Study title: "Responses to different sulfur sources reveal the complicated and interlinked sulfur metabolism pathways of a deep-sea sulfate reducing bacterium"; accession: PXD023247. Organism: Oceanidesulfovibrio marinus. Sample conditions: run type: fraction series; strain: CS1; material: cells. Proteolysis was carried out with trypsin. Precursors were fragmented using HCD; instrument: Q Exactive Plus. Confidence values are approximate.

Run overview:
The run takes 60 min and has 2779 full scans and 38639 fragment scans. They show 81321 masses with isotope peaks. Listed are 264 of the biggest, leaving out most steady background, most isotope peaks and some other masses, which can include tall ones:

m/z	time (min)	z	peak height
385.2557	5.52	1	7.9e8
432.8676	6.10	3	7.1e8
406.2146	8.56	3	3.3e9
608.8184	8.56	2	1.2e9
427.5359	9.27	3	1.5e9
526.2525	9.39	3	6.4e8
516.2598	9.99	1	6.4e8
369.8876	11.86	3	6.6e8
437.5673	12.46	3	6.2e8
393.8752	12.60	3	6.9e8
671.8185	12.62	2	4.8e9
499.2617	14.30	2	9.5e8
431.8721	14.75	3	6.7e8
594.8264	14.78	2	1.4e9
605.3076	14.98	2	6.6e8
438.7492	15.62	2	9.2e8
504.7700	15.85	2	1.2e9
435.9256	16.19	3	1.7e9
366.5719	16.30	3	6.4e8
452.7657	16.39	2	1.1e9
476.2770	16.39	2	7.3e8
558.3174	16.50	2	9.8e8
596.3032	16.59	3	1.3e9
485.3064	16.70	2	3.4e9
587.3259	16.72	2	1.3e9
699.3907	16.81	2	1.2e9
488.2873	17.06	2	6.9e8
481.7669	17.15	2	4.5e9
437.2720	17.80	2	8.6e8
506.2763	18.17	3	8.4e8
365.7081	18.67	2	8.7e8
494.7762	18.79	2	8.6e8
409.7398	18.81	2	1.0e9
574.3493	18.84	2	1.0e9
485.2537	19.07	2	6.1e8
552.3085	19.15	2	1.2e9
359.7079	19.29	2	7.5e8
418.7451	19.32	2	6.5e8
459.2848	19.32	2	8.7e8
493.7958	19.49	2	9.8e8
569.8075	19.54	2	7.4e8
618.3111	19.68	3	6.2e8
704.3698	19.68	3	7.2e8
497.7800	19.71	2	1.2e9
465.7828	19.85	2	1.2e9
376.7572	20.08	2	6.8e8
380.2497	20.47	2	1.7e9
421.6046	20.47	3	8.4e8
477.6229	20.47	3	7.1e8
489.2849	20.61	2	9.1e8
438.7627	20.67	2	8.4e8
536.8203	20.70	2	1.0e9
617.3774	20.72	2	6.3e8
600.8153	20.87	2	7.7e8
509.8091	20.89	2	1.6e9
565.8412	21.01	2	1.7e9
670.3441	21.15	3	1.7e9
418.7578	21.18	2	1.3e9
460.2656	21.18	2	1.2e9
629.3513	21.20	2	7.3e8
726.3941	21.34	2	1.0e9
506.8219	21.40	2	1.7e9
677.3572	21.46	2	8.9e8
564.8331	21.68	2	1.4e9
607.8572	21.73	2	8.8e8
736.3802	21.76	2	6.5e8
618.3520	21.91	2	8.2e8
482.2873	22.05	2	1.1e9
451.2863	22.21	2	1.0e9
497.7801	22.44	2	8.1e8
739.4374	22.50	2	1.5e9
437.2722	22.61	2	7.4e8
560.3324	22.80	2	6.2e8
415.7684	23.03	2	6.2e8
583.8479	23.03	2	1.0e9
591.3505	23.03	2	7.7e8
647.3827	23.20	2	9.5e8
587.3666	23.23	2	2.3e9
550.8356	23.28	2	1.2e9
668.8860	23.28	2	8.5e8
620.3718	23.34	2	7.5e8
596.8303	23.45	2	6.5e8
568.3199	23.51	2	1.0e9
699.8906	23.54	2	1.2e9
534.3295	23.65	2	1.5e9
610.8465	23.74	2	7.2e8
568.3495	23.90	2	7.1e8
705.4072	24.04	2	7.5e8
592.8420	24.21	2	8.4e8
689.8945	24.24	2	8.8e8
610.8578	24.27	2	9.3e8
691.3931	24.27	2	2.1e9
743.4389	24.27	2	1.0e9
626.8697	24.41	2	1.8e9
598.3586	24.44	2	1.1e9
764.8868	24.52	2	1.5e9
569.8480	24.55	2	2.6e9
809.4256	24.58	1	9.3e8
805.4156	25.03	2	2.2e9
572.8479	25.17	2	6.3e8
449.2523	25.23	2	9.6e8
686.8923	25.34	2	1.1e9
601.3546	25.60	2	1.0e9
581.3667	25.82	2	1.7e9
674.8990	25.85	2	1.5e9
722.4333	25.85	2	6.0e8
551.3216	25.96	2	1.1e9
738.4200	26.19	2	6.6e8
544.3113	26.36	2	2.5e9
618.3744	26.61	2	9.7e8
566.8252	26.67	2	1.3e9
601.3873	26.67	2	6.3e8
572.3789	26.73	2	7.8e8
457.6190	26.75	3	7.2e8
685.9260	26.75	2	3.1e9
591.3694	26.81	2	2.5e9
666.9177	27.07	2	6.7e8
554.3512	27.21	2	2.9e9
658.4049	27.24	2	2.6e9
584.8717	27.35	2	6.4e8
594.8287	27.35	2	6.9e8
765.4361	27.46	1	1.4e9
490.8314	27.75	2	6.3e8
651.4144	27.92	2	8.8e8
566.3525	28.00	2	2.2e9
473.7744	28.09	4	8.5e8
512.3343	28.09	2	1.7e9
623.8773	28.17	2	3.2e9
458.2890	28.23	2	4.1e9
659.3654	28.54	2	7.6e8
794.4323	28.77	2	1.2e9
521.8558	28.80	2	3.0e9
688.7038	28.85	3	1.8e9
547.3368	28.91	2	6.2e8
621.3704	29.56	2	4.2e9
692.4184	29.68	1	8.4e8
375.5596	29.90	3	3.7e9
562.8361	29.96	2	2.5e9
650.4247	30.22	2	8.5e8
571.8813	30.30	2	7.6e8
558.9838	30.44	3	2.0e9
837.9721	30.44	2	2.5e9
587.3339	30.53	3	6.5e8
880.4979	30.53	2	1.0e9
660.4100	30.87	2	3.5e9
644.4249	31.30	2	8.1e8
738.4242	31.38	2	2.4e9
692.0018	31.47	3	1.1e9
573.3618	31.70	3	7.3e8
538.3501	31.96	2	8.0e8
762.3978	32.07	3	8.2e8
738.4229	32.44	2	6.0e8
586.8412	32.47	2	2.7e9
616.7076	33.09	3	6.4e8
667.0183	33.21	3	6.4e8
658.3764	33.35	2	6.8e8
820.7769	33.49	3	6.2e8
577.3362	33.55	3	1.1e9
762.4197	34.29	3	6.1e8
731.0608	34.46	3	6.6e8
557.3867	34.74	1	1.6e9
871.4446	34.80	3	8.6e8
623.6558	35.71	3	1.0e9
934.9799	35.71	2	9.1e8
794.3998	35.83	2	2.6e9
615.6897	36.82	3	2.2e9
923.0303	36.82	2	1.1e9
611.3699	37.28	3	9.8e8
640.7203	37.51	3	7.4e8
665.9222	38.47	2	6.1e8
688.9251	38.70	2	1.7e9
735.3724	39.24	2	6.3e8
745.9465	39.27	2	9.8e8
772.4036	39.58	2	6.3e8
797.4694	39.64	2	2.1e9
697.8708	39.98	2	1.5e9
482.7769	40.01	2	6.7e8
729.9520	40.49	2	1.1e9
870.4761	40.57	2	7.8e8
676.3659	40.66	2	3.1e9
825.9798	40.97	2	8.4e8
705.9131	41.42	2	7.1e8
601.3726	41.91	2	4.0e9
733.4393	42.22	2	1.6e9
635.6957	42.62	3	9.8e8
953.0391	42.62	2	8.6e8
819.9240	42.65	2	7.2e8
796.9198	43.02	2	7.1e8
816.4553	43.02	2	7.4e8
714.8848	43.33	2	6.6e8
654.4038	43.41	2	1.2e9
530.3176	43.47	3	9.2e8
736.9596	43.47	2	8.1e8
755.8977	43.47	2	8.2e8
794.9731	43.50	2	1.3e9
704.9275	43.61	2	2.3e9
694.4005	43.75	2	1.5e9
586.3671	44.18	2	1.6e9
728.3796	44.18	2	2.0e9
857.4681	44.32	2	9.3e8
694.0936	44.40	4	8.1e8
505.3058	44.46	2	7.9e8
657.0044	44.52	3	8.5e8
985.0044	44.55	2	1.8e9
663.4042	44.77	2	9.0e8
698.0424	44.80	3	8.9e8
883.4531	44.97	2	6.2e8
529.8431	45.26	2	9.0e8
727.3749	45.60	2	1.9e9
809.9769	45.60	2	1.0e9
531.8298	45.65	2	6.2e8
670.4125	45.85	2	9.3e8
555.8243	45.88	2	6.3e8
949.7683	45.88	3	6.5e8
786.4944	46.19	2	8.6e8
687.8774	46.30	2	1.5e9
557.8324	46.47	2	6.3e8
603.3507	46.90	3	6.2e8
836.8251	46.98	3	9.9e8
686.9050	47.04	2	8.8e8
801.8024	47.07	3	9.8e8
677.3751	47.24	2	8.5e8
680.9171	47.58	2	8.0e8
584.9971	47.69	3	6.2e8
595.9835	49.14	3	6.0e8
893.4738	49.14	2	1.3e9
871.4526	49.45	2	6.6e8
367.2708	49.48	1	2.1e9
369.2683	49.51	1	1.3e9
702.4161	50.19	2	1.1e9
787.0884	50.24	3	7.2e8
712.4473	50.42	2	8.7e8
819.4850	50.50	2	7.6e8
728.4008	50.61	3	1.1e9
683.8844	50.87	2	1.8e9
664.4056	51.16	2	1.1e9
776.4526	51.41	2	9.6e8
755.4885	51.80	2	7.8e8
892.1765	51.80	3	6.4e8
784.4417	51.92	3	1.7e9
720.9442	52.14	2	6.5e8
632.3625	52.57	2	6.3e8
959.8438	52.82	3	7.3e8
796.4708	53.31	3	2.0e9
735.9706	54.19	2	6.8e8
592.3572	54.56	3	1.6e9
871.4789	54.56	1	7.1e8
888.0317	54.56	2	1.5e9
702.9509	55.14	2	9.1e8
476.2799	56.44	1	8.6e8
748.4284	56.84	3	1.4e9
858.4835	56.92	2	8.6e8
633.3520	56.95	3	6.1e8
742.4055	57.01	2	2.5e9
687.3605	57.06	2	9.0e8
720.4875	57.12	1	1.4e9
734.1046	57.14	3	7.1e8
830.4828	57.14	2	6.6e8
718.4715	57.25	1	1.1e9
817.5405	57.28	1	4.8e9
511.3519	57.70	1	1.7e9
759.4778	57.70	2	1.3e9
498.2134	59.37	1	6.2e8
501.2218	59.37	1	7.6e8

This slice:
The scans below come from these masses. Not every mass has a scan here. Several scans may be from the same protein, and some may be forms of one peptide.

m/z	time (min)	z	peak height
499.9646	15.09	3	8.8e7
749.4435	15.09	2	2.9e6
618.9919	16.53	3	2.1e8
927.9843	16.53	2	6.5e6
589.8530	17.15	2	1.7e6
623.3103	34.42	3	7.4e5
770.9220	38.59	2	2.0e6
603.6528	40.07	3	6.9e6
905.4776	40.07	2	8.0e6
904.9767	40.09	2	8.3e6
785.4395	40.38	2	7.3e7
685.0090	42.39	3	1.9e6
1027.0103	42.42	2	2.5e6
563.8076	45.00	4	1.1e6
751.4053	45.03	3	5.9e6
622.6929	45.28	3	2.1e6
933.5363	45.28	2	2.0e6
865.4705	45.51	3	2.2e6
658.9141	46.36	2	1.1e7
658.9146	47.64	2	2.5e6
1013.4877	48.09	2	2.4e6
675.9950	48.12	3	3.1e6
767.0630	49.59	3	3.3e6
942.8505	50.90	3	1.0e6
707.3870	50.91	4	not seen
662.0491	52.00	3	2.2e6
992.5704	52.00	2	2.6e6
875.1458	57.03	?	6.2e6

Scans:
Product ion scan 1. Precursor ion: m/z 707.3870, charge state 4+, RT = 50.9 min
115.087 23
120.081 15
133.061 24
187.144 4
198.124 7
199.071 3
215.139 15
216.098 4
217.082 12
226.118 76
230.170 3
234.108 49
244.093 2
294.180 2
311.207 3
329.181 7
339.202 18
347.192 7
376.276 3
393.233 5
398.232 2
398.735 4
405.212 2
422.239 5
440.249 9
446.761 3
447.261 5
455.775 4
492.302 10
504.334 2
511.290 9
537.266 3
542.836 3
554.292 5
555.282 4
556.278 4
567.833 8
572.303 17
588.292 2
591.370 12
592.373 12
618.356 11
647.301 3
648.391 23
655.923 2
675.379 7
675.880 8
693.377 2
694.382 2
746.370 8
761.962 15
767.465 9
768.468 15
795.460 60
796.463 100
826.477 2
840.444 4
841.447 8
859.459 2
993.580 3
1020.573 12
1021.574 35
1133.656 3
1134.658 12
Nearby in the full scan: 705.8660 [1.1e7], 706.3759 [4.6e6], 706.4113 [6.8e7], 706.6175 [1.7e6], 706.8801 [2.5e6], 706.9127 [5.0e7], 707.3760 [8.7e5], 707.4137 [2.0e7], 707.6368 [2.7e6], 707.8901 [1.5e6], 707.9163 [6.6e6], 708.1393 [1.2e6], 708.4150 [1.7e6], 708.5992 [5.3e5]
Possible identities:
1. (+229.16)-C(+57.02)EQVLANMEPDLLVAVERPGK(+229.16) (probable, 90%)
Labelled peaks: 761.96 = y12++, 841.45 = b5-H2O, 746.37 = b4, 230.17 = intact tag, 542.84 = y8++, 647.30 = b3, 376.28 = y1, 859.46 = b5, 826.48 = y13++, 655.92 = y10++

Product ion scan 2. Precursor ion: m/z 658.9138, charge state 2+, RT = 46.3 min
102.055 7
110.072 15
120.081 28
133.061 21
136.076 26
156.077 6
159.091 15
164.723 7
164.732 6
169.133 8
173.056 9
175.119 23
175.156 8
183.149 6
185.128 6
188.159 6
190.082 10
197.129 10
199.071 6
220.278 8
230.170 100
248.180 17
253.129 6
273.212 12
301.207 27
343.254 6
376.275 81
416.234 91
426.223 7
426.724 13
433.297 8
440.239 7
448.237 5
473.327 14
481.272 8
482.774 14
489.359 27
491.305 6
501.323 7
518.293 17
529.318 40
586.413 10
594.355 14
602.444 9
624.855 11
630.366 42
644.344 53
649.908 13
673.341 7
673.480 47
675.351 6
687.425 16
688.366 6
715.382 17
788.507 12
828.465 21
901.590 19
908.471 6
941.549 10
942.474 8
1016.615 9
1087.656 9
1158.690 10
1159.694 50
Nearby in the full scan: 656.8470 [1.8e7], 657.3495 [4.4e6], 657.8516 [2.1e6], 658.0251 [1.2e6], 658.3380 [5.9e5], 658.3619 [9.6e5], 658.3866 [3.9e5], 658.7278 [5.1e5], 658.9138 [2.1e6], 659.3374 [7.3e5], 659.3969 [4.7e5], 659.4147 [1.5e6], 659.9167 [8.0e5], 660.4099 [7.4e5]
Possible identities:
1. (+229.16)-AN(+0.98)LDALLK(+229.16) (secure, 99%)
Labelled peaks: 230.17 = intact tag, 416.23 = b2, 376.28 = y1, 644.34 = b4, 673.48 = y4, 529.32 = b3, 301.21 = b1, 489.36 = y2, 828.47 = b6, 901.59 = y6, 715.38 = b5, 649.91 = p-H2O++, 788.51 = y5, 273.21 = a1, 941.55 = b7, 602.44 = y3, 1016.62 = y7, 501.32 = a3, 185.13 = internal-AL

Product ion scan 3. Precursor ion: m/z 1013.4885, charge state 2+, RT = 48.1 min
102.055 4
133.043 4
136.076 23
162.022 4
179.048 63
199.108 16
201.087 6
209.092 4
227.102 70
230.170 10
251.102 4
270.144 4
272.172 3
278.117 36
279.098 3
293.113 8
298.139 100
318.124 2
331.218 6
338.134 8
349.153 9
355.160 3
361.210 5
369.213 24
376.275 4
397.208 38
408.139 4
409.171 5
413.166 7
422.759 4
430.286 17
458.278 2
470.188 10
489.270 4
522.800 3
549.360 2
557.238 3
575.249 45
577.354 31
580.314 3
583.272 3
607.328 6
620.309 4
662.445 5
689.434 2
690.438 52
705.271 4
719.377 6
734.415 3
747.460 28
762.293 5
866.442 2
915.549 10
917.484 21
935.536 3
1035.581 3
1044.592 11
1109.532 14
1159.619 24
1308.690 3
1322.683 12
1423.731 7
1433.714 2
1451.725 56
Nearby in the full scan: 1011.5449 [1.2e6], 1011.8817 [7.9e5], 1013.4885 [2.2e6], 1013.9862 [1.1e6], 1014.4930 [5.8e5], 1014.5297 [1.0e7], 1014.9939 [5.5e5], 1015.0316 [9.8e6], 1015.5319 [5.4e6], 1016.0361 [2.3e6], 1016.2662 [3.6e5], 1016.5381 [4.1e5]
Possible identities:
1. (+229.16)-TVFIGPAEDYEPEAVC(+57.02) (secure, 99%)
Labelled peaks: 298.14 = internal-PAE, 227.10 = internal-EP, 179.05 = y1, 1451.73 = b11, 690.44 = b4, 575.25 = y5, 397.21 = internal-PEAV, 278.12 = y2, 577.35 = b3, 747.46 = b5, 1159.62 = b9, 136.08 = Imm-Y, 430.29 = b2, 199.11 = internal-EP-CO, 1322.68 = b10, 1044.59 = b8, 230.17 = intact tag, 915.55 = b7, 349.15 = y3, 293.11 = internal-YE, 1423.73 = a11, 413.17 = internal-PAED, 331.22 = b1, 201.09 = internal-AE, 662.45 = a4, 133.04 = Imm-C(cam), 408.14 = internal-EDY, 251.10 = internal-DY-CO, 209.09 = internal-EP-H2O, 102.06 = Imm-E, 705.27 = internal-PAEDYE, 279.10 = internal-DY, 355.16 = internal-GPAE, 557.24 = y5-H2O, 549.36 = a3, 1433.71 = b11-H2O
Probable co-eluting peptide: (+229.16)-MQMVFQDPYASLNPR [z=2] - 272.17 = y2, 489.27 = b2, 620.31 = b3, 719.38 = b4, 866.44 = b5, 917.48 = y8, 1109.53 = b7

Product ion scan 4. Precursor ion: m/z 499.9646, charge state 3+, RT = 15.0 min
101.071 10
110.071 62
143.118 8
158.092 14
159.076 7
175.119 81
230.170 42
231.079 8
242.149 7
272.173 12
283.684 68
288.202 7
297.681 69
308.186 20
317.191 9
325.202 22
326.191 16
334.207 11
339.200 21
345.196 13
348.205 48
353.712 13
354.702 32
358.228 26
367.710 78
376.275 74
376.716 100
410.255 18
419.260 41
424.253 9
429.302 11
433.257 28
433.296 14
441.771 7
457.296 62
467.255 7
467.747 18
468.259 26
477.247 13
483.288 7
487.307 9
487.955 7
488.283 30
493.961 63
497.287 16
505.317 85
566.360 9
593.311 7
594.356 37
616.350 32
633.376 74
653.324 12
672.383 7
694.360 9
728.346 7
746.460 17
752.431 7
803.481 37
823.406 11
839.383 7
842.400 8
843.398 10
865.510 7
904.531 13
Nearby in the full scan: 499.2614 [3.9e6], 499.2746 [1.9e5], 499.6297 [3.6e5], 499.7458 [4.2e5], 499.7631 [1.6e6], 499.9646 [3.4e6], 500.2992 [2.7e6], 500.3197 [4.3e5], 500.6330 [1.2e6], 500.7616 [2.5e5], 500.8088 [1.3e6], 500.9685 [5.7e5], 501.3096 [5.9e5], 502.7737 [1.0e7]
Possible identities:
1. (+229.16)-QVHTGLQEK(+229.16) (secure, 99%)
Labelled peaks: 376.72 = b5++, 505.32 = y2, 367.71 = b5-H2O++, 633.38 = y3, 376.28 = y1, 297.68 = b3++, 493.96 = p-H2O+++, 110.07 = Imm-H, 457.30 = b2, 348.21 = b4++, 230.17 = intact tag, 594.36 = b3, 803.48 = y5, 616.35 = y3-NH3, 433.26 = b6++, 358.23 = b1, 339.20 = b4-H2O++, 308.19 = y3-H2O++, 746.46 = y4, 497.29 = b7++, 904.53 = y6, 429.30 = a2, 101.07 = Imm-Q, 566.36 = a3, 317.19 = y3++, 487.31 = y2-H2O, 424.25 = b6-H2O++, 242.15 = internal-LQ, 159.08 = internal-TG, 752.43 = b5, 865.51 = b6

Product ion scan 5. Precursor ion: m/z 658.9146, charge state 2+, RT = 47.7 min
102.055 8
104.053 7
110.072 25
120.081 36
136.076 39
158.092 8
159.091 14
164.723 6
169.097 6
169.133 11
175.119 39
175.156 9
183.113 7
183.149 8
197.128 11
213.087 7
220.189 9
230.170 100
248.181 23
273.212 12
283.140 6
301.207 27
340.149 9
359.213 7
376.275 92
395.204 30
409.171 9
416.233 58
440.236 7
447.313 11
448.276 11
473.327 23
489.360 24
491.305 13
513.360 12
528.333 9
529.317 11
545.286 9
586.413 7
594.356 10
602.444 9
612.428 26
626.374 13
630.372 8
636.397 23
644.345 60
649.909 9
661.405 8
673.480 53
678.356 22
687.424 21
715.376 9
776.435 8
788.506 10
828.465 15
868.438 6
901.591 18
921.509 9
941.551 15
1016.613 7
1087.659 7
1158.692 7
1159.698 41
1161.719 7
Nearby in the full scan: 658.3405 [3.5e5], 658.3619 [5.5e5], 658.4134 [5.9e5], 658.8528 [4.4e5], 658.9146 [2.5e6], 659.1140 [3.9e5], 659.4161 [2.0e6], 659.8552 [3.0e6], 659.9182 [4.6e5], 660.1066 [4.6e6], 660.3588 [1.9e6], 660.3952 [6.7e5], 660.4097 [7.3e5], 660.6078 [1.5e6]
The same precursor as scan 2. Recurring here: scan 2's b7, y1, y2, y3, y4, y5, y6 and y7.
Possible identities:
1. (+229.16)-AN(+0.98)LDALLK(+229.16) (secure, 99%)
Labelled peaks: 230.17 = intact tag, 376.28 = y1, 644.35 = b4, 416.23 = b2, 673.48 = y4, 301.21 = b1, 489.36 = y2, 901.59 = y6, 828.47 = b6, 941.55 = b7, 273.21 = a1, 529.32 = b3, 788.51 = y5, 715.38 = b5, 649.91 = p-H2O++, 602.44 = y3, 1016.61 = y7

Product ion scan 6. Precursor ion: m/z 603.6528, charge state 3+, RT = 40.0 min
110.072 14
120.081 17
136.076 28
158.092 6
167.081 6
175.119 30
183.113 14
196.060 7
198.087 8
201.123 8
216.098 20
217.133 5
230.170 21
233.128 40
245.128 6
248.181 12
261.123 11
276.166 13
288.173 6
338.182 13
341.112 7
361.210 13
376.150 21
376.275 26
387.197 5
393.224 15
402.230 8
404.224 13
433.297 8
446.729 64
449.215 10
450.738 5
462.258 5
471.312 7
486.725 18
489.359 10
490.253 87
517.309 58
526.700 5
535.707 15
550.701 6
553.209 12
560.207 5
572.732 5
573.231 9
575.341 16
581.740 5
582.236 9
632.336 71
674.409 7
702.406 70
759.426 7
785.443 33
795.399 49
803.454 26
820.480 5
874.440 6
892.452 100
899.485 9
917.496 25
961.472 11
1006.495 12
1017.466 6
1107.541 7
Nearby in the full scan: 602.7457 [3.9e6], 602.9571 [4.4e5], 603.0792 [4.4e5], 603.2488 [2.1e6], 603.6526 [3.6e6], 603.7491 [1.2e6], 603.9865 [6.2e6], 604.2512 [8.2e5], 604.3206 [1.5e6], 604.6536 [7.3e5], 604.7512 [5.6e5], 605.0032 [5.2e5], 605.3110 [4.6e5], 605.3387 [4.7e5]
Possible identities:
1. (+229.16)-MEIVTNPYDLQTR (secure, 99%)
Labelled peaks: 892.45 = y7, 490.25 = b2, 632.34 = y5, 702.41 = b4, 446.73 = y7++, 517.31 = y4, 795.40 = y6, 233.13 = internal-PY-CO, 785.44 = b5-H2O, 175.12 = y1, 136.08 = Imm-Y, 803.45 = b5, 917.50 = b6, 230.17 = intact tag, 376.15 = internal-PYD, 216.10 = internal-TN, 575.34 = a3, 183.11 = internal-VT-H2O, 276.17 = y2, 404.22 = y3, 361.21 = b1, 1006.50 = y8, 261.12 = internal-PY, 899.49 = b6-H2O, 198.09 = internal-TN-H2O, 201.12 = internal-VT, 674.41 = a4, 1107.54 = y9, 874.44 = y7-H2O, 158.09 = y1-NH3, 462.26 = a2, 387.20 = y3-NH3

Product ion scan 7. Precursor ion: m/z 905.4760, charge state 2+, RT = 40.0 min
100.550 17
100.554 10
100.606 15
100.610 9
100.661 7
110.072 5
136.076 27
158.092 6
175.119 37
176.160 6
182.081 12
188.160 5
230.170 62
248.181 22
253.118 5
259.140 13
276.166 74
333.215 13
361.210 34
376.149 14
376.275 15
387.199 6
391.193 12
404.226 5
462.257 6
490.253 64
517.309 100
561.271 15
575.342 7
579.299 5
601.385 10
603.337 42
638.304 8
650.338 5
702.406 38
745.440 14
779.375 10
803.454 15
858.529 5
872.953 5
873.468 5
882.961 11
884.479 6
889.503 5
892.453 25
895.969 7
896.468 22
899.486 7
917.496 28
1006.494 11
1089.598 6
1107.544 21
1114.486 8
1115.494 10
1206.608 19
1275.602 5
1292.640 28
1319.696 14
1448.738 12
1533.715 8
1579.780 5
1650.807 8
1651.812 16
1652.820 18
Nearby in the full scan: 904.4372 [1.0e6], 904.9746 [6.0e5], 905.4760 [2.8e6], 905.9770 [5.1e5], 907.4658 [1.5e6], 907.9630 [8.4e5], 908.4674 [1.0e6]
Possible identities:
1. (+229.16)-MEIVTNPYDLQTR with an M+1 precursor (secure, 99%)
Labelled peaks: 517.31 = y4, 276.17 = y2, 490.25 = b2, 230.17 = intact tag, 603.34 = b3, 702.41 = b4, 175.12 = y1, 361.21 = b1, 1292.64 = b9, 917.50 = b6, 136.08 = Imm-Y, 892.45 = y7, 896.47 = p-NH3++, 1107.54 = y9, 1206.61 = y10, 803.45 = b5, 1319.70 = y11, 376.15 = internal-PYD, 333.22 = a1, 259.14 = y2-NH3, 1448.74 = y12, 1006.49 = y8, 895.97 = p-H2O++, 899.49 = b6-H2O, 575.34 = a3, 462.26 = a2, 158.09 = y1-NH3, 387.20 = y3-NH3, 889.50 = a6, 1275.60 = b9-NH3, 404.23 = y3

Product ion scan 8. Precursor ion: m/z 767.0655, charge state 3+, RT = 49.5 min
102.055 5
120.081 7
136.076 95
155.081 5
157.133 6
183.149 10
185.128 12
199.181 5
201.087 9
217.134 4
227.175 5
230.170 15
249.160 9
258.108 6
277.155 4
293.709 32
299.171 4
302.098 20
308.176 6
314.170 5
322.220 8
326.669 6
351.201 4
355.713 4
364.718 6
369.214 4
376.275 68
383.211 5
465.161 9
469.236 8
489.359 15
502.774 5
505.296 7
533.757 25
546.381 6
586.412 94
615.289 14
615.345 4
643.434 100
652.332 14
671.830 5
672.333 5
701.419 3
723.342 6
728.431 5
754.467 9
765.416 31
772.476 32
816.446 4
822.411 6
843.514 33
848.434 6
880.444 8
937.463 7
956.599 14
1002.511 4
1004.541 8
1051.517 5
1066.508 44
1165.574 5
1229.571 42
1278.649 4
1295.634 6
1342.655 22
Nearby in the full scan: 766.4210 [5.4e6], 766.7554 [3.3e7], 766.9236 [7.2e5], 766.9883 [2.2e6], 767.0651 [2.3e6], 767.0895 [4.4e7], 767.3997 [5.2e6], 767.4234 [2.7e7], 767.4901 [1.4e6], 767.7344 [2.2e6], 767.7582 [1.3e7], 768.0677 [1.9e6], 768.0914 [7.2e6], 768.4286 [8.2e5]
Possible identities:
1. (+229.16)-FHTLFEPFTQVNEGFTR (probable, 90%)
Labelled peaks: 230.17 = intact tag, 1004.54 = b6, 120.08 = Imm-F, 364.72 = b4++, 723.34 = y6, 308.18 = b3++, 822.41 = y7, 1295.63 = y11, 502.77 = b6++, 1051.52 = y9, 102.06 = Imm-E, 728.43 = b4, 299.17 = b3-H2O++, 615.35 = b3, 355.71 = b4-H2O++

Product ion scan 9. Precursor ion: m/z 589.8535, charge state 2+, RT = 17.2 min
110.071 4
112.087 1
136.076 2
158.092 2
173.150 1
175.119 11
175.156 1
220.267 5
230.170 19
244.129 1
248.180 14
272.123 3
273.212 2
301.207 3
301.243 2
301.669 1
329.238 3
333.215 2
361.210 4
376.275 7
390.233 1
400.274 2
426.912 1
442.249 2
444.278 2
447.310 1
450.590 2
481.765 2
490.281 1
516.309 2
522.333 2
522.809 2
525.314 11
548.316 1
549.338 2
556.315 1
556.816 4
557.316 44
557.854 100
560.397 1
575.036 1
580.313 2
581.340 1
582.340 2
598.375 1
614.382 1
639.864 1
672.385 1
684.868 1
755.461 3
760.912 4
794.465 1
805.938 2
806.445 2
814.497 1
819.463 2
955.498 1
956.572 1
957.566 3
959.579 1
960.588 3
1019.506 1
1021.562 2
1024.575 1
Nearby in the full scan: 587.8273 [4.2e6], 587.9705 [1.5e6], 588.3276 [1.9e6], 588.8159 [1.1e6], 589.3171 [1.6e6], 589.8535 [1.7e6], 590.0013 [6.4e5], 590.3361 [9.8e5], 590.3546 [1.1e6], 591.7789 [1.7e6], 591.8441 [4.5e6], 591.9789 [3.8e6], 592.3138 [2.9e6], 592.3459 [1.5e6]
Possible identities:
1. (+229.16)-AGNM(+15.99)LAK(+229.16) (probable, 90%)
Labelled peaks: 557.85 = p-CH4SO++, 230.17 = intact tag, 376.28 = y1, 301.21 = b1, 444.28 = a3, 273.21 = a1, 447.31 = y2, 814.50 = y6-CH4SO, 560.40 = y3, 581.34 = p-NH3++

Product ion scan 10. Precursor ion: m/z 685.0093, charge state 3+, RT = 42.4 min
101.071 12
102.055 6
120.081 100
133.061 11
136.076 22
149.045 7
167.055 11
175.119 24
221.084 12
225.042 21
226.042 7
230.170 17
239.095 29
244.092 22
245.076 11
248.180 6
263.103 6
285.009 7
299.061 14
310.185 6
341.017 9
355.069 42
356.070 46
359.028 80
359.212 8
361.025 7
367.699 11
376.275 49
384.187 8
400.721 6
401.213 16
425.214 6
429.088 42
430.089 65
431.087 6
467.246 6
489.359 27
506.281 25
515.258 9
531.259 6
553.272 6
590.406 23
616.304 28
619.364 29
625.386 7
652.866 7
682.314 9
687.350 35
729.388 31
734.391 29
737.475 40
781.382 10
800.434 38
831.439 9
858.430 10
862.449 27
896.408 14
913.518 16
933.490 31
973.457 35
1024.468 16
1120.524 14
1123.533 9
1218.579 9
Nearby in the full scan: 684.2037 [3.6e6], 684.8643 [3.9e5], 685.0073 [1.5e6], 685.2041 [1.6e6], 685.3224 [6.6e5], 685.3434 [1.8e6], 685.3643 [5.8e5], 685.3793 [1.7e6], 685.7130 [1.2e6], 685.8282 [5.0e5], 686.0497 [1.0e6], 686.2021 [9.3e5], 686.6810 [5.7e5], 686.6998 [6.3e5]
Possible identities:
1. (+229.16)-EFIDQAFNEITDPER (probable, 90%)
2. (+229.16)-EFIDQAFNEITNPER with an M+1 precursor (outside chance, 10%)
The evidence is split between these peptides.
Labelled peaks under the best match: 120.08 = Imm-F, 973.46 = y8, 933.49 = b6, 734.39 = b4, 619.36 = b3, 862.45 = b5, 506.28 = b2, 175.12 = y1, 230.17 = intact tag, 401.21 = y3, 1120.52 = y9, 101.07 = Imm-Q, 384.19 = y3-NH3, 359.21 = b1, 102.06 = Imm-E
Probable co-eluting peptide: (+229.16)-NDASITTGGDGVFTLK(+229.16) [z=3] - 376.28 = y1, 489.36 = y2, 590.41 = y3, 737.48 = y4, 831.44 = b6, 1218.58 = b11

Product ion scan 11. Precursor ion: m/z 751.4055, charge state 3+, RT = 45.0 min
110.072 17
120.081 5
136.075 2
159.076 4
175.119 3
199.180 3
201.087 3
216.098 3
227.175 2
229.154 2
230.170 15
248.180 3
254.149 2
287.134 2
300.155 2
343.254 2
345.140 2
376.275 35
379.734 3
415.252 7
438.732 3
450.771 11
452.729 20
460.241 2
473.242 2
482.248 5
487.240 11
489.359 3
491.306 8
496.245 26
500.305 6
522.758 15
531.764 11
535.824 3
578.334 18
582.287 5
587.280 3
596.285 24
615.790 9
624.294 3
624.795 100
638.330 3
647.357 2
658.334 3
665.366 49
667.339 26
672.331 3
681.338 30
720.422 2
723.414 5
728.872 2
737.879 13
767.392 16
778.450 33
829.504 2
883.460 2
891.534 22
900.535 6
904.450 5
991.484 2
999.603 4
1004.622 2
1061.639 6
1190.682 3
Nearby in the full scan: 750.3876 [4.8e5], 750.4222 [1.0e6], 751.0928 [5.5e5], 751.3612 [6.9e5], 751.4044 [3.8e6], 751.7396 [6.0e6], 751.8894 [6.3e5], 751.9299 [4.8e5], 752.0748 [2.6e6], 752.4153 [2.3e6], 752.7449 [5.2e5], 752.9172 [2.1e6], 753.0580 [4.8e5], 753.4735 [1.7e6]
Possible identities:
1. (+229.16)-NFFEHSAEGILLSSDK(+229.16) (secure, 99%)
Labelled peaks: 624.80 = b9++, 665.37 = y4, 376.28 = y1, 778.45 = y5, 681.34 = b10++, 496.25 = b6++, 596.29 = b8++, 891.53 = y6, 452.73 = b5++, 578.33 = y3, 110.07 = Imm-H, 767.39 = b4, 230.17 = intact tag, 522.76 = b7-H2O++, 737.88 = b11++, 531.76 = b7++, 487.24 = b6-H2O++, 615.79 = b9-H2O++, 491.31 = y2, 1061.64 = y8, 120.08 = Imm-F, 904.45 = b5, 159.08 = internal-SA, 672.33 = b10-H2O++, 201.09 = internal-AE, 587.28 = b8-H2O++, 199.18 = internal-IL-CO, 1190.68 = y9, 1004.62 = y7, 345.14 = internal-SAEG, 227.18 = internal-IL, 647.36 = y4-H2O, 728.87 = b11-H2O++, 300.16 = internal-EGI, 991.48 = b6

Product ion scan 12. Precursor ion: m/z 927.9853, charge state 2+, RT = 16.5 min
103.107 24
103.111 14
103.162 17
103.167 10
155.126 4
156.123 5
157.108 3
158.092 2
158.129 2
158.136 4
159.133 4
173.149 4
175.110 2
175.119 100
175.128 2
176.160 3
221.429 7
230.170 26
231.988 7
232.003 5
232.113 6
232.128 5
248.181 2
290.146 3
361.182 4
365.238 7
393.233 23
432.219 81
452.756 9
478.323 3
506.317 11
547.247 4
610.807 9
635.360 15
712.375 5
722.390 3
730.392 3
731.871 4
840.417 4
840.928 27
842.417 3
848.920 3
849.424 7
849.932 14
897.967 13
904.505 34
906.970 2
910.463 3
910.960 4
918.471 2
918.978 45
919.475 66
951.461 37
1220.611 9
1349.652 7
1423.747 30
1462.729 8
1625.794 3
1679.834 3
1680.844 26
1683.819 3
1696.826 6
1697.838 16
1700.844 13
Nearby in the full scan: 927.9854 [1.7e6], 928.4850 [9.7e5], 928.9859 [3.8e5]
Possible identities:
1. (+229.16)-YIESNDK(+229.16)DAADR (secure, 99%)
Labelled peaks: 175.12 = y1, 432.22 = y4, 919.48 = p-NH3++, 918.98 = p-H2O++, 951.46 = b6, 904.51 = y6, 1423.75 = b8, 840.93 = b11++, 230.17 = intact tag, 1680.84 = b11, 393.23 = b1, 635.36 = b3, 506.32 = b2, 610.81 = y9++, 1220.61 = y9, 452.76 = y6++, 1462.73 = y11, 365.24 = a1, 1349.65 = y10, 712.38 = b8++, 731.87 = y11++, 547.25 = y5, 361.18 = y3, 478.32 = a2, 157.11 = y1-H2O, 290.15 = y2, 722.39 = b4, 158.09 = y1-NH3

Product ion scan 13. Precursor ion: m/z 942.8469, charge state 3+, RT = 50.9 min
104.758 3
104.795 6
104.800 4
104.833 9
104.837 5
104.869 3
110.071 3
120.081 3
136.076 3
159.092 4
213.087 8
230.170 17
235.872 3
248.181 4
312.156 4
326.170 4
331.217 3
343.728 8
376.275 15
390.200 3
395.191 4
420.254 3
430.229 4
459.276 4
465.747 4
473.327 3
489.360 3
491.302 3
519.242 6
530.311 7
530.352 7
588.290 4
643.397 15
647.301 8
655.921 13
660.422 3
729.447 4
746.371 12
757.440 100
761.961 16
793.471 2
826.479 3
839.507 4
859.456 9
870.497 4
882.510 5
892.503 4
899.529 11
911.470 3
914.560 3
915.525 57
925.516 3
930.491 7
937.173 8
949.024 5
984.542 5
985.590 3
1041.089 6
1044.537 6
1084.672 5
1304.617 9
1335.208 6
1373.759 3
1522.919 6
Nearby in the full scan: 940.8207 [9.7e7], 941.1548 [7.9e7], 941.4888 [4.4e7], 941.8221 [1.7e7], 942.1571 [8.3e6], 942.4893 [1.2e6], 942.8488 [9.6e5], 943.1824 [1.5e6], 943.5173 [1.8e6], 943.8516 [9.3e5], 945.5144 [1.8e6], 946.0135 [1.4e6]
Same neutral mass as scan 1, in a different charge state and at about the same time. The peaks in common include that scan's b3, b4, b5, y1, y10++, y12++ and y13++.
Possible identities:
1. (+229.16)-C(+57.02)EQVLANMEPDLLVAVERPGK(+229.16) (secure, 99%)
Labelled peaks: 230.17 = intact tag, 761.96 = y12++, 376.28 = y1, 655.92 = y10++, 746.37 = b4, 859.46 = b5, 1304.62 = b9, 343.73 = y4++, 647.30 = b3, 937.17 = p-NH3+++, 530.35 = y3, 930.49 = b6, 519.24 = b2, 1522.92 = y12, 1044.54 = b7, 1041.09 = y17++, 1084.67 = y8, 949.02 = y15++, 984.54 = y16++, 326.17 = internal-PDL, 985.59 = y7, 390.20 = b1, 826.48 = y13++, 914.56 = y6

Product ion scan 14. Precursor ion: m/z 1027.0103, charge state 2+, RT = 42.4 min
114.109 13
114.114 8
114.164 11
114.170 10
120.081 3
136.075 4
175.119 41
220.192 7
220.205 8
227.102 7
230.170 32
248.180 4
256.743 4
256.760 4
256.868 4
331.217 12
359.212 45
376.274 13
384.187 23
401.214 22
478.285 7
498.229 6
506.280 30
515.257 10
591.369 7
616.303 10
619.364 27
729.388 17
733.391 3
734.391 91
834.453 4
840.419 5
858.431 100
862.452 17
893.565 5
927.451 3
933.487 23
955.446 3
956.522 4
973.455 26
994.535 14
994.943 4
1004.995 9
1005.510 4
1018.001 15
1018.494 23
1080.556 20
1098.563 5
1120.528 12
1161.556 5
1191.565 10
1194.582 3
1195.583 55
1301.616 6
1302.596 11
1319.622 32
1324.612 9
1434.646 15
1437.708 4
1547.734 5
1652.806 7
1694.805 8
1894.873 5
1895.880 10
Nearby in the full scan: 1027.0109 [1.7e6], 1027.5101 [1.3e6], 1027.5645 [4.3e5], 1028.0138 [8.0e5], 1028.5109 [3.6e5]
The same neutral mass as scan 10, at another charge and at about the same time. The peaks in common include scan 10's b3, b4, b5, b6, y1, y3, y8 and y9.
Possible identities:
1. (+229.16)-EFIDQAFNEITDPER (secure, 99%)
Labelled peaks: 734.39 = b4, 359.21 = b1, 175.12 = y1, 1319.62 = y11, 230.17 = intact tag, 506.28 = b2, 619.36 = b3, 973.46 = y8, 384.19 = y3-NH3, 1018.49 = p-NH3++, 933.49 = b6, 401.21 = y3, 1080.56 = b7, 862.45 = b5, 1018.00 = p-H2O++, 1434.65 = y12, 1120.53 = y9, 331.22 = a1, 1302.60 = y11-NH3, 1191.57 = y10, 1694.81 = y14, 1652.81 = b12, 227.10 = internal-PE, 478.29 = a2, 591.37 = a3, 498.23 = y4-H2O, 1301.62 = y11-H2O, 1547.73 = y13, 834.45 = a5, 120.08 = Imm-F, 955.45 = y8-H2O

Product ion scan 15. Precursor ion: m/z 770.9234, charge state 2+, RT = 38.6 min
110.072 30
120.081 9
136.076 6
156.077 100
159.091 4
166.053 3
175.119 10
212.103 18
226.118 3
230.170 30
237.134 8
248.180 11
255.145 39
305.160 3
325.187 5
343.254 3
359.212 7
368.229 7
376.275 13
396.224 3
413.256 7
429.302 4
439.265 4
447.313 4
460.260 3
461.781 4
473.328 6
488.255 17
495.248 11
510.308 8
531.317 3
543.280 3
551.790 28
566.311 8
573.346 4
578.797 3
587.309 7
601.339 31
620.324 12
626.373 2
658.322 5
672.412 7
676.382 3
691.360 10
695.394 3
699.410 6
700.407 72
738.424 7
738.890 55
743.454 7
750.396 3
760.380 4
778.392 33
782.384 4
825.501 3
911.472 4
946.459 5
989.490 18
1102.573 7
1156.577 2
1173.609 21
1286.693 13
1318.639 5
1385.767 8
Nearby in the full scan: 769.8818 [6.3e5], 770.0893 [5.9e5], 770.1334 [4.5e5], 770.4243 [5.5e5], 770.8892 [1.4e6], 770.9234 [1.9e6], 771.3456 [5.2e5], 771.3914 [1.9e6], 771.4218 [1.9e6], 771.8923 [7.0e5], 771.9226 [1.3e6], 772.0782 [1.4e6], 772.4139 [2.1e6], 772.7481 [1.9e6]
Possible identities:
1. (+229.16)-FQDASPNLAIVH (secure, 99%)
Labelled peaks: 156.08 = y1, 255.15 = y2, 778.39 = b5, 230.17 = intact tag, 110.07 = Imm-H, 1173.61 = b9, 989.49 = b7, 212.10 = internal-PN, 1286.69 = b10, 620.32 = b3, 691.36 = b4, 120.08 = Imm-F, 1385.77 = b11, 237.13 = y2-H2O, 1102.57 = b8, 368.23 = y3, 325.19 = y6-NH3++, 439.27 = y4, 760.38 = b5-H2O, 396.22 = internal-PNLA, 750.40 = a5, 1156.58 = b9-NH3

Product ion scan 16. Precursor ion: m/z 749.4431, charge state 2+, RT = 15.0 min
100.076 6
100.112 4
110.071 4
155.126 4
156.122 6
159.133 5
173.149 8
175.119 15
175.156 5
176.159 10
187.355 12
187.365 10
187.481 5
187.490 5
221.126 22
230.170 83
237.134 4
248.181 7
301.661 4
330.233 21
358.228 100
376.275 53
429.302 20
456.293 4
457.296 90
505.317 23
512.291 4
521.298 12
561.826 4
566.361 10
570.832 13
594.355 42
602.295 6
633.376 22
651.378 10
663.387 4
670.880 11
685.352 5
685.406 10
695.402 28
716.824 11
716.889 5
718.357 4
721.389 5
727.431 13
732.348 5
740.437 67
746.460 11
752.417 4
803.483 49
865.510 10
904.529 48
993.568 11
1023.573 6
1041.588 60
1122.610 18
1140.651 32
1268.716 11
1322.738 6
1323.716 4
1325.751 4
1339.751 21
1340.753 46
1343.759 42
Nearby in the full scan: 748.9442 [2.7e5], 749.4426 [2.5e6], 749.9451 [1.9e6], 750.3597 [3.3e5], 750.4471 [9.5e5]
The same neutral mass as scan 4, at another charge and at about the same time. The peaks in common include scan 4's b5, b6, y1, y2, y3, y4, y5 and y6.
Possible identities:
1. (+229.16)-QVHTGLQEK(+229.16) (secure, 99%)
Labelled peaks: 358.23 = b1, 457.30 = b2, 230.17 = intact tag, 740.44 = p-H2O++, 1041.59 = y7, 376.28 = y1, 803.48 = y5, 904.53 = y6, 594.36 = b3, 1140.65 = y8, 695.40 = b4, 505.32 = y2, 633.38 = y3, 330.23 = a1, 429.30 = a2, 1122.61 = b8, 570.83 = y8++, 521.30 = y7++, 746.46 = y4, 993.57 = b7, 566.36 = a3, 865.51 = b6, 1023.57 = y7-H2O, 512.29 = y7-H2O++, 752.42 = b5, 237.13 = internal-VH, 110.07 = Imm-H, 561.83 = y8-H2O++

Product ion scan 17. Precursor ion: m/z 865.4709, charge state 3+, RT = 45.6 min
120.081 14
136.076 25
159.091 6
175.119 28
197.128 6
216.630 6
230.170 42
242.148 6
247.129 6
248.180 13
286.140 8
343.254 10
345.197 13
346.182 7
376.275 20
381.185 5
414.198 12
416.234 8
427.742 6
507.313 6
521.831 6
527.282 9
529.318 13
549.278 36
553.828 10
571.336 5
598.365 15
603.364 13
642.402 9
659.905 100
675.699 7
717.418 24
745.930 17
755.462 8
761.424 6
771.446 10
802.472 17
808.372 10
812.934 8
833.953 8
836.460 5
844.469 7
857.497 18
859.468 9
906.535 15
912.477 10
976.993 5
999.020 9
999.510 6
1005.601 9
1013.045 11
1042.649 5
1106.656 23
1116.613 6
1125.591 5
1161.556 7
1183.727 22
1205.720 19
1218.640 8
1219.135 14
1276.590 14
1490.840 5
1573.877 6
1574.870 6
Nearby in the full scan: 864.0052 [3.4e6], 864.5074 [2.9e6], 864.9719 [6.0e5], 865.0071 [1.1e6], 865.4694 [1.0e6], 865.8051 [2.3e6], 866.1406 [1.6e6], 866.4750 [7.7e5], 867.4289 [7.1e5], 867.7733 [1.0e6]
Possible identities:
1. (+229.16)-DALLESGMDDYISK(+229.16)PVNIR (probable, 95%)
Labelled peaks: 659.91 = y9++, 230.17 = intact tag, 175.12 = y1, 136.08 = Imm-Y, 717.42 = y10++, 598.37 = y5, 1276.59 = b10, 529.32 = b3, 345.20 = b1, 912.48 = y14++, 771.45 = b5, 859.47 = p-H2O+++, 642.40 = b4, 999.02 = b14++, 416.23 = b2, 1161.56 = b9, 521.83 = y7++, 1125.59 = y18++, 976.99 = y15++, 1042.65 = y7

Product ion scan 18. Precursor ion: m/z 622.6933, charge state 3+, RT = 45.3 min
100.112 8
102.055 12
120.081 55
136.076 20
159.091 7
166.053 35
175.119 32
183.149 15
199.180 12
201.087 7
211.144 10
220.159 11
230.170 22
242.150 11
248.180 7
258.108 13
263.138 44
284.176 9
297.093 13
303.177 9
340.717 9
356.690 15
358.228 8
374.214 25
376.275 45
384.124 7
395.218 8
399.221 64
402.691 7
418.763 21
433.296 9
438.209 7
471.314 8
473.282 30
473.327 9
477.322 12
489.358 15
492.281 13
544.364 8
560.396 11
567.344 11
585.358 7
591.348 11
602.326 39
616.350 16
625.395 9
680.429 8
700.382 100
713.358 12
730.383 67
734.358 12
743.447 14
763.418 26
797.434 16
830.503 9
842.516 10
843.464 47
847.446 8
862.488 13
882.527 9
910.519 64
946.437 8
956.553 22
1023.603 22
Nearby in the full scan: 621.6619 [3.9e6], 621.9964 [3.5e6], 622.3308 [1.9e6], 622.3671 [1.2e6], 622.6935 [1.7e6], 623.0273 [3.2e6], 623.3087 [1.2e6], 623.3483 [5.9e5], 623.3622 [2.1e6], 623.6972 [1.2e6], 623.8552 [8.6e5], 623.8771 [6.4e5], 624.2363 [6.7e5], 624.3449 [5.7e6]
Possible identities:
1. (+229.16)-QLGGDPLLIQEVAQR (secure, 99%)
Labelled peaks: 700.38 = b5, 730.38 = y6, 910.52 = b7, 843.46 = y7, 602.33 = y5, 175.12 = y1, 473.28 = y4, 374.21 = y3, 956.55 = y8, 230.17 = intact tag, 1023.60 = b8, 797.43 = b6, 356.69 = y6-H2O++, 183.15 = internal-PL-CO, 258.11 = internal-QE, 102.06 = Imm-E, 713.36 = y6-NH3, 567.34 = b4-H2O, 242.15 = internal-IQ, 211.14 = internal-PL, 882.53 = a7, 303.18 = y2, 358.23 = b1, 471.31 = b2, 585.36 = b4

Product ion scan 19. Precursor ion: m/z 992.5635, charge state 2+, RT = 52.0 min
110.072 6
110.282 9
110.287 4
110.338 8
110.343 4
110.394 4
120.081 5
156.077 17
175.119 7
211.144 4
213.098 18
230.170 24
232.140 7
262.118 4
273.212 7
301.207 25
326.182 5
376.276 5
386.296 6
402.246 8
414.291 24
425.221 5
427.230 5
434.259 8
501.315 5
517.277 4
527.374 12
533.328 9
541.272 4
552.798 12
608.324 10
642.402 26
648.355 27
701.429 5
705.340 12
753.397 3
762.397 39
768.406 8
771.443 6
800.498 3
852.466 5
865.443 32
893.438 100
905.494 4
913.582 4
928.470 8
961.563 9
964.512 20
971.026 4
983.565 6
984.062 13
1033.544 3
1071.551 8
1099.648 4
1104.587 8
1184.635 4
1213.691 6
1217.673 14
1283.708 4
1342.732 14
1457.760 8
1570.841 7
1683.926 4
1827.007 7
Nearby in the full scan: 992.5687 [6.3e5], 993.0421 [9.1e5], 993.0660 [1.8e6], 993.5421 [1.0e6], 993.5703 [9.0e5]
Possible identities:
1. (+229.16)-AILDENGEIVSIVGIGR (probable, 90%)
Labelled peaks: 642.40 = b4, 301.21 = b1, 414.29 = b2, 230.17 = intact tag, 1342.73 = y13, 984.06 = p-NH3++, 527.37 = b3, 402.25 = y4, 1071.55 = b8, 1457.76 = y14, 232.14 = y2, 1570.84 = y15, 175.12 = y1, 273.21 = a1, 983.57 = p-H2O++, 771.44 = b5, 386.30 = a2, 1213.69 = y12, 701.43 = y7, 501.32 = y5, 1683.93 = y16, 1099.65 = y11, 1184.64 = b9, 1283.71 = b10, 913.58 = y9, 800.50 = y8

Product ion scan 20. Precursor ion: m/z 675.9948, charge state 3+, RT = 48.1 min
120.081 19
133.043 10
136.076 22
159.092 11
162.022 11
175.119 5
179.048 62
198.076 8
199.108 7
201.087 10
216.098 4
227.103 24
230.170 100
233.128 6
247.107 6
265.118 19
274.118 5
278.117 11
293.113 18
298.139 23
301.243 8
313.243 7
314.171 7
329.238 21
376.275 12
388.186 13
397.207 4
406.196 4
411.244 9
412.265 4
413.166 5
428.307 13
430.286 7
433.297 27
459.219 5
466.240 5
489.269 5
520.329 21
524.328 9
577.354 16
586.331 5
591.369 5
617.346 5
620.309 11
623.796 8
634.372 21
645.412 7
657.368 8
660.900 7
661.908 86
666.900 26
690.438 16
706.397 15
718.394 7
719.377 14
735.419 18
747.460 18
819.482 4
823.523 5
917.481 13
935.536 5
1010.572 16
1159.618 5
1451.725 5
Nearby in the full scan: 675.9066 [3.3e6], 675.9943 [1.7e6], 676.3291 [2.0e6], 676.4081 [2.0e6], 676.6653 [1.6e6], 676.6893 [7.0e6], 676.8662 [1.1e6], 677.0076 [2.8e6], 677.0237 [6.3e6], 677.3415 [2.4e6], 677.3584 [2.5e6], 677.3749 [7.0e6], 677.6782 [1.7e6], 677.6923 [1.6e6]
Same neutral mass as scan 3, in a different charge state and at about the same time. The peaks in common include that scan's b2, b3, b4, b5, b9, b11, y1 and y2.
Possible identities:
1. (+229.16)-TVFIGPAEDYEPEAVC(+57.02) (probable, 95%)
Labelled peaks: 230.17 = intact tag, 179.05 = y1, 136.08 = Imm-Y, 120.08 = Imm-F, 747.46 = b5, 577.35 = b3, 690.44 = b4, 278.12 = y2, 133.04 = Imm-C(cam), 430.29 = b2, 1451.73 = b11, 1159.62 = b9

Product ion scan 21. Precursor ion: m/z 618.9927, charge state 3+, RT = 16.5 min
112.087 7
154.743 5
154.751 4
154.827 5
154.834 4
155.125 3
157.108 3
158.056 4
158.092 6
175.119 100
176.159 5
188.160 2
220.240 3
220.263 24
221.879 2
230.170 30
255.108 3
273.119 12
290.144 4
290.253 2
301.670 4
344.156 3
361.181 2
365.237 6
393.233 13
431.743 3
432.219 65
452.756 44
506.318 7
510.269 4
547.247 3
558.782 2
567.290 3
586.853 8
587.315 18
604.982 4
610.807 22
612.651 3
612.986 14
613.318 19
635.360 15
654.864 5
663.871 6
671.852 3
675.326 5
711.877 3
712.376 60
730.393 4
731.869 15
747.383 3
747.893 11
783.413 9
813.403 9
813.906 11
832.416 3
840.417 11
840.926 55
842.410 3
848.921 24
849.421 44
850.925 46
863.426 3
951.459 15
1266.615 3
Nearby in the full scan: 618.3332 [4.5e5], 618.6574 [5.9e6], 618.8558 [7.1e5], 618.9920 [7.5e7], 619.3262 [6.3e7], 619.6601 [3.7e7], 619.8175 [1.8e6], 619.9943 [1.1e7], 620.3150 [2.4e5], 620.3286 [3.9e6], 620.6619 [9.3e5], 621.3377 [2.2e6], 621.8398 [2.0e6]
The same neutral mass as scan 12, at another charge and at about the same time. The peaks in common include that scan's y1, y2, y3, y4, y5, y6++, y9++ and y11++.
Possible identities:
1. (+229.16)-YIESNDK(+229.16)DAADR (secure, 99%)
Labelled peaks: 175.12 = y1, 432.22 = y4, 712.38 = b8++, 840.93 = b11++, 452.76 = y6++, 230.17 = intact tag, 610.81 = y9++, 613.32 = p-NH3+++, 951.46 = b6, 731.87 = y11++, 635.36 = b3, 612.99 = p-H2O+++, 393.23 = b1, 273.12 = y2-NH3, 747.89 = b9++, 783.41 = b10++, 112.09 = Imm-R-NH3, 506.32 = b2, 158.09 = y1-NH3, 365.24 = a1, 675.33 = y10++, 654.86 = b7++, 510.27 = y7++, 290.14 = y2, 832.42 = b11-NH3++, 344.16 = y3-NH3, 547.25 = y5, 567.29 = y8++, 157.11 = y1-H2O, 361.18 = y3, 558.78 = y8-NH3++

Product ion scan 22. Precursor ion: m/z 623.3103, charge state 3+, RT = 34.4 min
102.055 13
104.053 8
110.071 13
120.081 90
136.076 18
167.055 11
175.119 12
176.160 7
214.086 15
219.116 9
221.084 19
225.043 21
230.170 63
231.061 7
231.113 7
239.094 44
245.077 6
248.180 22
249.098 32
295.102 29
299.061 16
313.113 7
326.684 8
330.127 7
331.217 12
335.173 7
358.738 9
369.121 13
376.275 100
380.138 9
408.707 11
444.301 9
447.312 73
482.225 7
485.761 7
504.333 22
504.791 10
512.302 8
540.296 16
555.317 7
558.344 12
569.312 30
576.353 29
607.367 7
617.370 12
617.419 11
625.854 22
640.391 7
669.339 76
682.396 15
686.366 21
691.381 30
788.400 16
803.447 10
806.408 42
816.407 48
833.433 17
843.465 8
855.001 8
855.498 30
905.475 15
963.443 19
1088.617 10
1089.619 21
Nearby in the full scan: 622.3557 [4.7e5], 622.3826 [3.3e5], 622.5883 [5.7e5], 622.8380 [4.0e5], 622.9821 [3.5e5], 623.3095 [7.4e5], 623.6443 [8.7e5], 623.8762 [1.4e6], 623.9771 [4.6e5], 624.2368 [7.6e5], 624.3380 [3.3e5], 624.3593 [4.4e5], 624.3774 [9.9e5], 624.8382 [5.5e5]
Possible identities: unknown
Seems to contain ions of: (+229.16)-NNVEFMVDDEAK(+229.16) [z=3] - 376.28 = y1, 447.31 = y2, 576.35 = y3, 686.37 = b4, 691.38 = y4, 806.41 = y5, 833.43 = b5, 905.48 = y6

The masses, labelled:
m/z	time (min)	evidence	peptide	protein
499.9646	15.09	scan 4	(+229.16)-QVHTGLQEK(+229.16)	Methyl-accepting chemotaxis protein (A0ABX6NKY2)
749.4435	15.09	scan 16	(+229.16)-QVHTGLQEK(+229.16)	Methyl-accepting chemotaxis protein (A0ABX6NKY2)
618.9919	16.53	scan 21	(+229.16)-YIESNDK(+229.16)DAADR	Methyl-accepting chemotaxis protein (A0ABX6NKY2)
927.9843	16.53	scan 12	(+229.16)-YIESNDK(+229.16)DAADR	Methyl-accepting chemotaxis protein (A0ABX6NKY2)
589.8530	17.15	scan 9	(+229.16)-AGNM(+15.99)LAK(+229.16)	Methyl-accepting chemotaxis protein (A0ABX6NKY2)
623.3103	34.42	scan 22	no label	-
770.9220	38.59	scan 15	(+229.16)-FQDASPNLAIVH	ABC transporter substrate-binding protein (A0ABX6NM38)
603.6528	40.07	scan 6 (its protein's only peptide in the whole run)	(+229.16)-MEIVTNPYDLQTR	panC (rests on one peptide)
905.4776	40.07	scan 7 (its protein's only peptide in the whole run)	(+229.16)-MEIVTNPYDLQTR with an M+1 precursor	panC (rests on one peptide)
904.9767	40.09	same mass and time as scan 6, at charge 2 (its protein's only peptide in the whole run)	(+229.16)-MEIVTNPYDLQTR	panC (rests on one peptide)
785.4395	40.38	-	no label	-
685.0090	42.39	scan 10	(+229.16)-EFIDQAFNEITDPER	Methyl-accepting chemotaxis protein (A0ABX6NKY2) (or a close relative)
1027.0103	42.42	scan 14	(+229.16)-EFIDQAFNEITDPER	Methyl-accepting chemotaxis protein (A0ABX6NKY2) (or a close relative)
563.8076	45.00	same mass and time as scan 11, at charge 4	(+229.16)-NFFEHSAEGILLSSDK(+229.16)	histidine kinase (A0ABX6NKQ4)
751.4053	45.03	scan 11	(+229.16)-NFFEHSAEGILLSSDK(+229.16)	histidine kinase (A0ABX6NKQ4)
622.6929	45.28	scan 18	(+229.16)-QLGGDPLLIQEVAQR	Methyl-accepting chemotaxis protein (A0ABX6NKY2)
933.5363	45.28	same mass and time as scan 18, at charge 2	(+229.16)-QLGGDPLLIQEVAQR	Methyl-accepting chemotaxis protein (A0ABX6NKY2)
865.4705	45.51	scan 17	(+229.16)-DALLESGMDDYISK(+229.16)PVNIR	histidine kinase (A0ABX6NKQ4)
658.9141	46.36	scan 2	(+229.16)-AN(+0.98)LDALLK(+229.16)	ABC transporter substrate-binding protein (A0ABX6NM38)
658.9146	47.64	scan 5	(+229.16)-AN(+0.98)LDALLK(+229.16)	ABC transporter substrate-binding protein (A0ABX6NM38)
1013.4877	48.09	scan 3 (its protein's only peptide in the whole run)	(+229.16)-TVFIGPAEDYEPEAVC(+57.02)	ccmA (rests on one peptide)
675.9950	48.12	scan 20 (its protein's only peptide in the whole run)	(+229.16)-TVFIGPAEDYEPEAVC(+57.02)	ccmA (rests on one peptide)
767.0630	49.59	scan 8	(+229.16)-FHTLFEPFTQVNEGFTR	histidine kinase (A0ABX6NKQ4)
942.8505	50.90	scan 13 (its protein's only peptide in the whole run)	(+229.16)-C(+57.02)EQVLANMEPDLLVAVERPGK(+229.16)	DUF4392 domain-containing protein (A0A6P1ZDL1) (rests on one peptide)
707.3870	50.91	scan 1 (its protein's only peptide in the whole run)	(+229.16)-C(+57.02)EQVLANMEPDLLVAVERPGK(+229.16)	DUF4392 domain-containing protein (A0A6P1ZDL1) (rests on one peptide)
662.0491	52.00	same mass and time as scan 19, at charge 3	(+229.16)-AILDENGEIVSIVGIGR	histidine kinase (A0ABX6NKQ4)
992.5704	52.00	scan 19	(+229.16)-AILDENGEIVSIVGIGR	histidine kinase (A0ABX6NKQ4)
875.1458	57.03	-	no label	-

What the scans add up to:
- Scans 2, 5 and 15: 2 peptides of ABC transporter substrate-binding protein (E8L03_20295, A0ABX6NM38). These scans cover residues 92-103 and 198-205 of its 325 residues.
- Scans 4, 9, 10, 12, 14, 16, 18 and 21: 5 peptides of Methyl-accepting chemotaxis protein (E8L03_18995, A0ABX6NKY2). These scans cover residues 87-101, 184-195, 221-229, 320-334 and 524-530 of its 659 residues. 1 of the peptides could also come from a close relative.
- Scans 8, 11, 17 and 19: 4 peptides of histidine kinase (E8L03_18535, A0ABX6NKQ4). These scans cover residues 524-540, 814-829, 1112-1128 and 1284-1302 of its 1316 residues.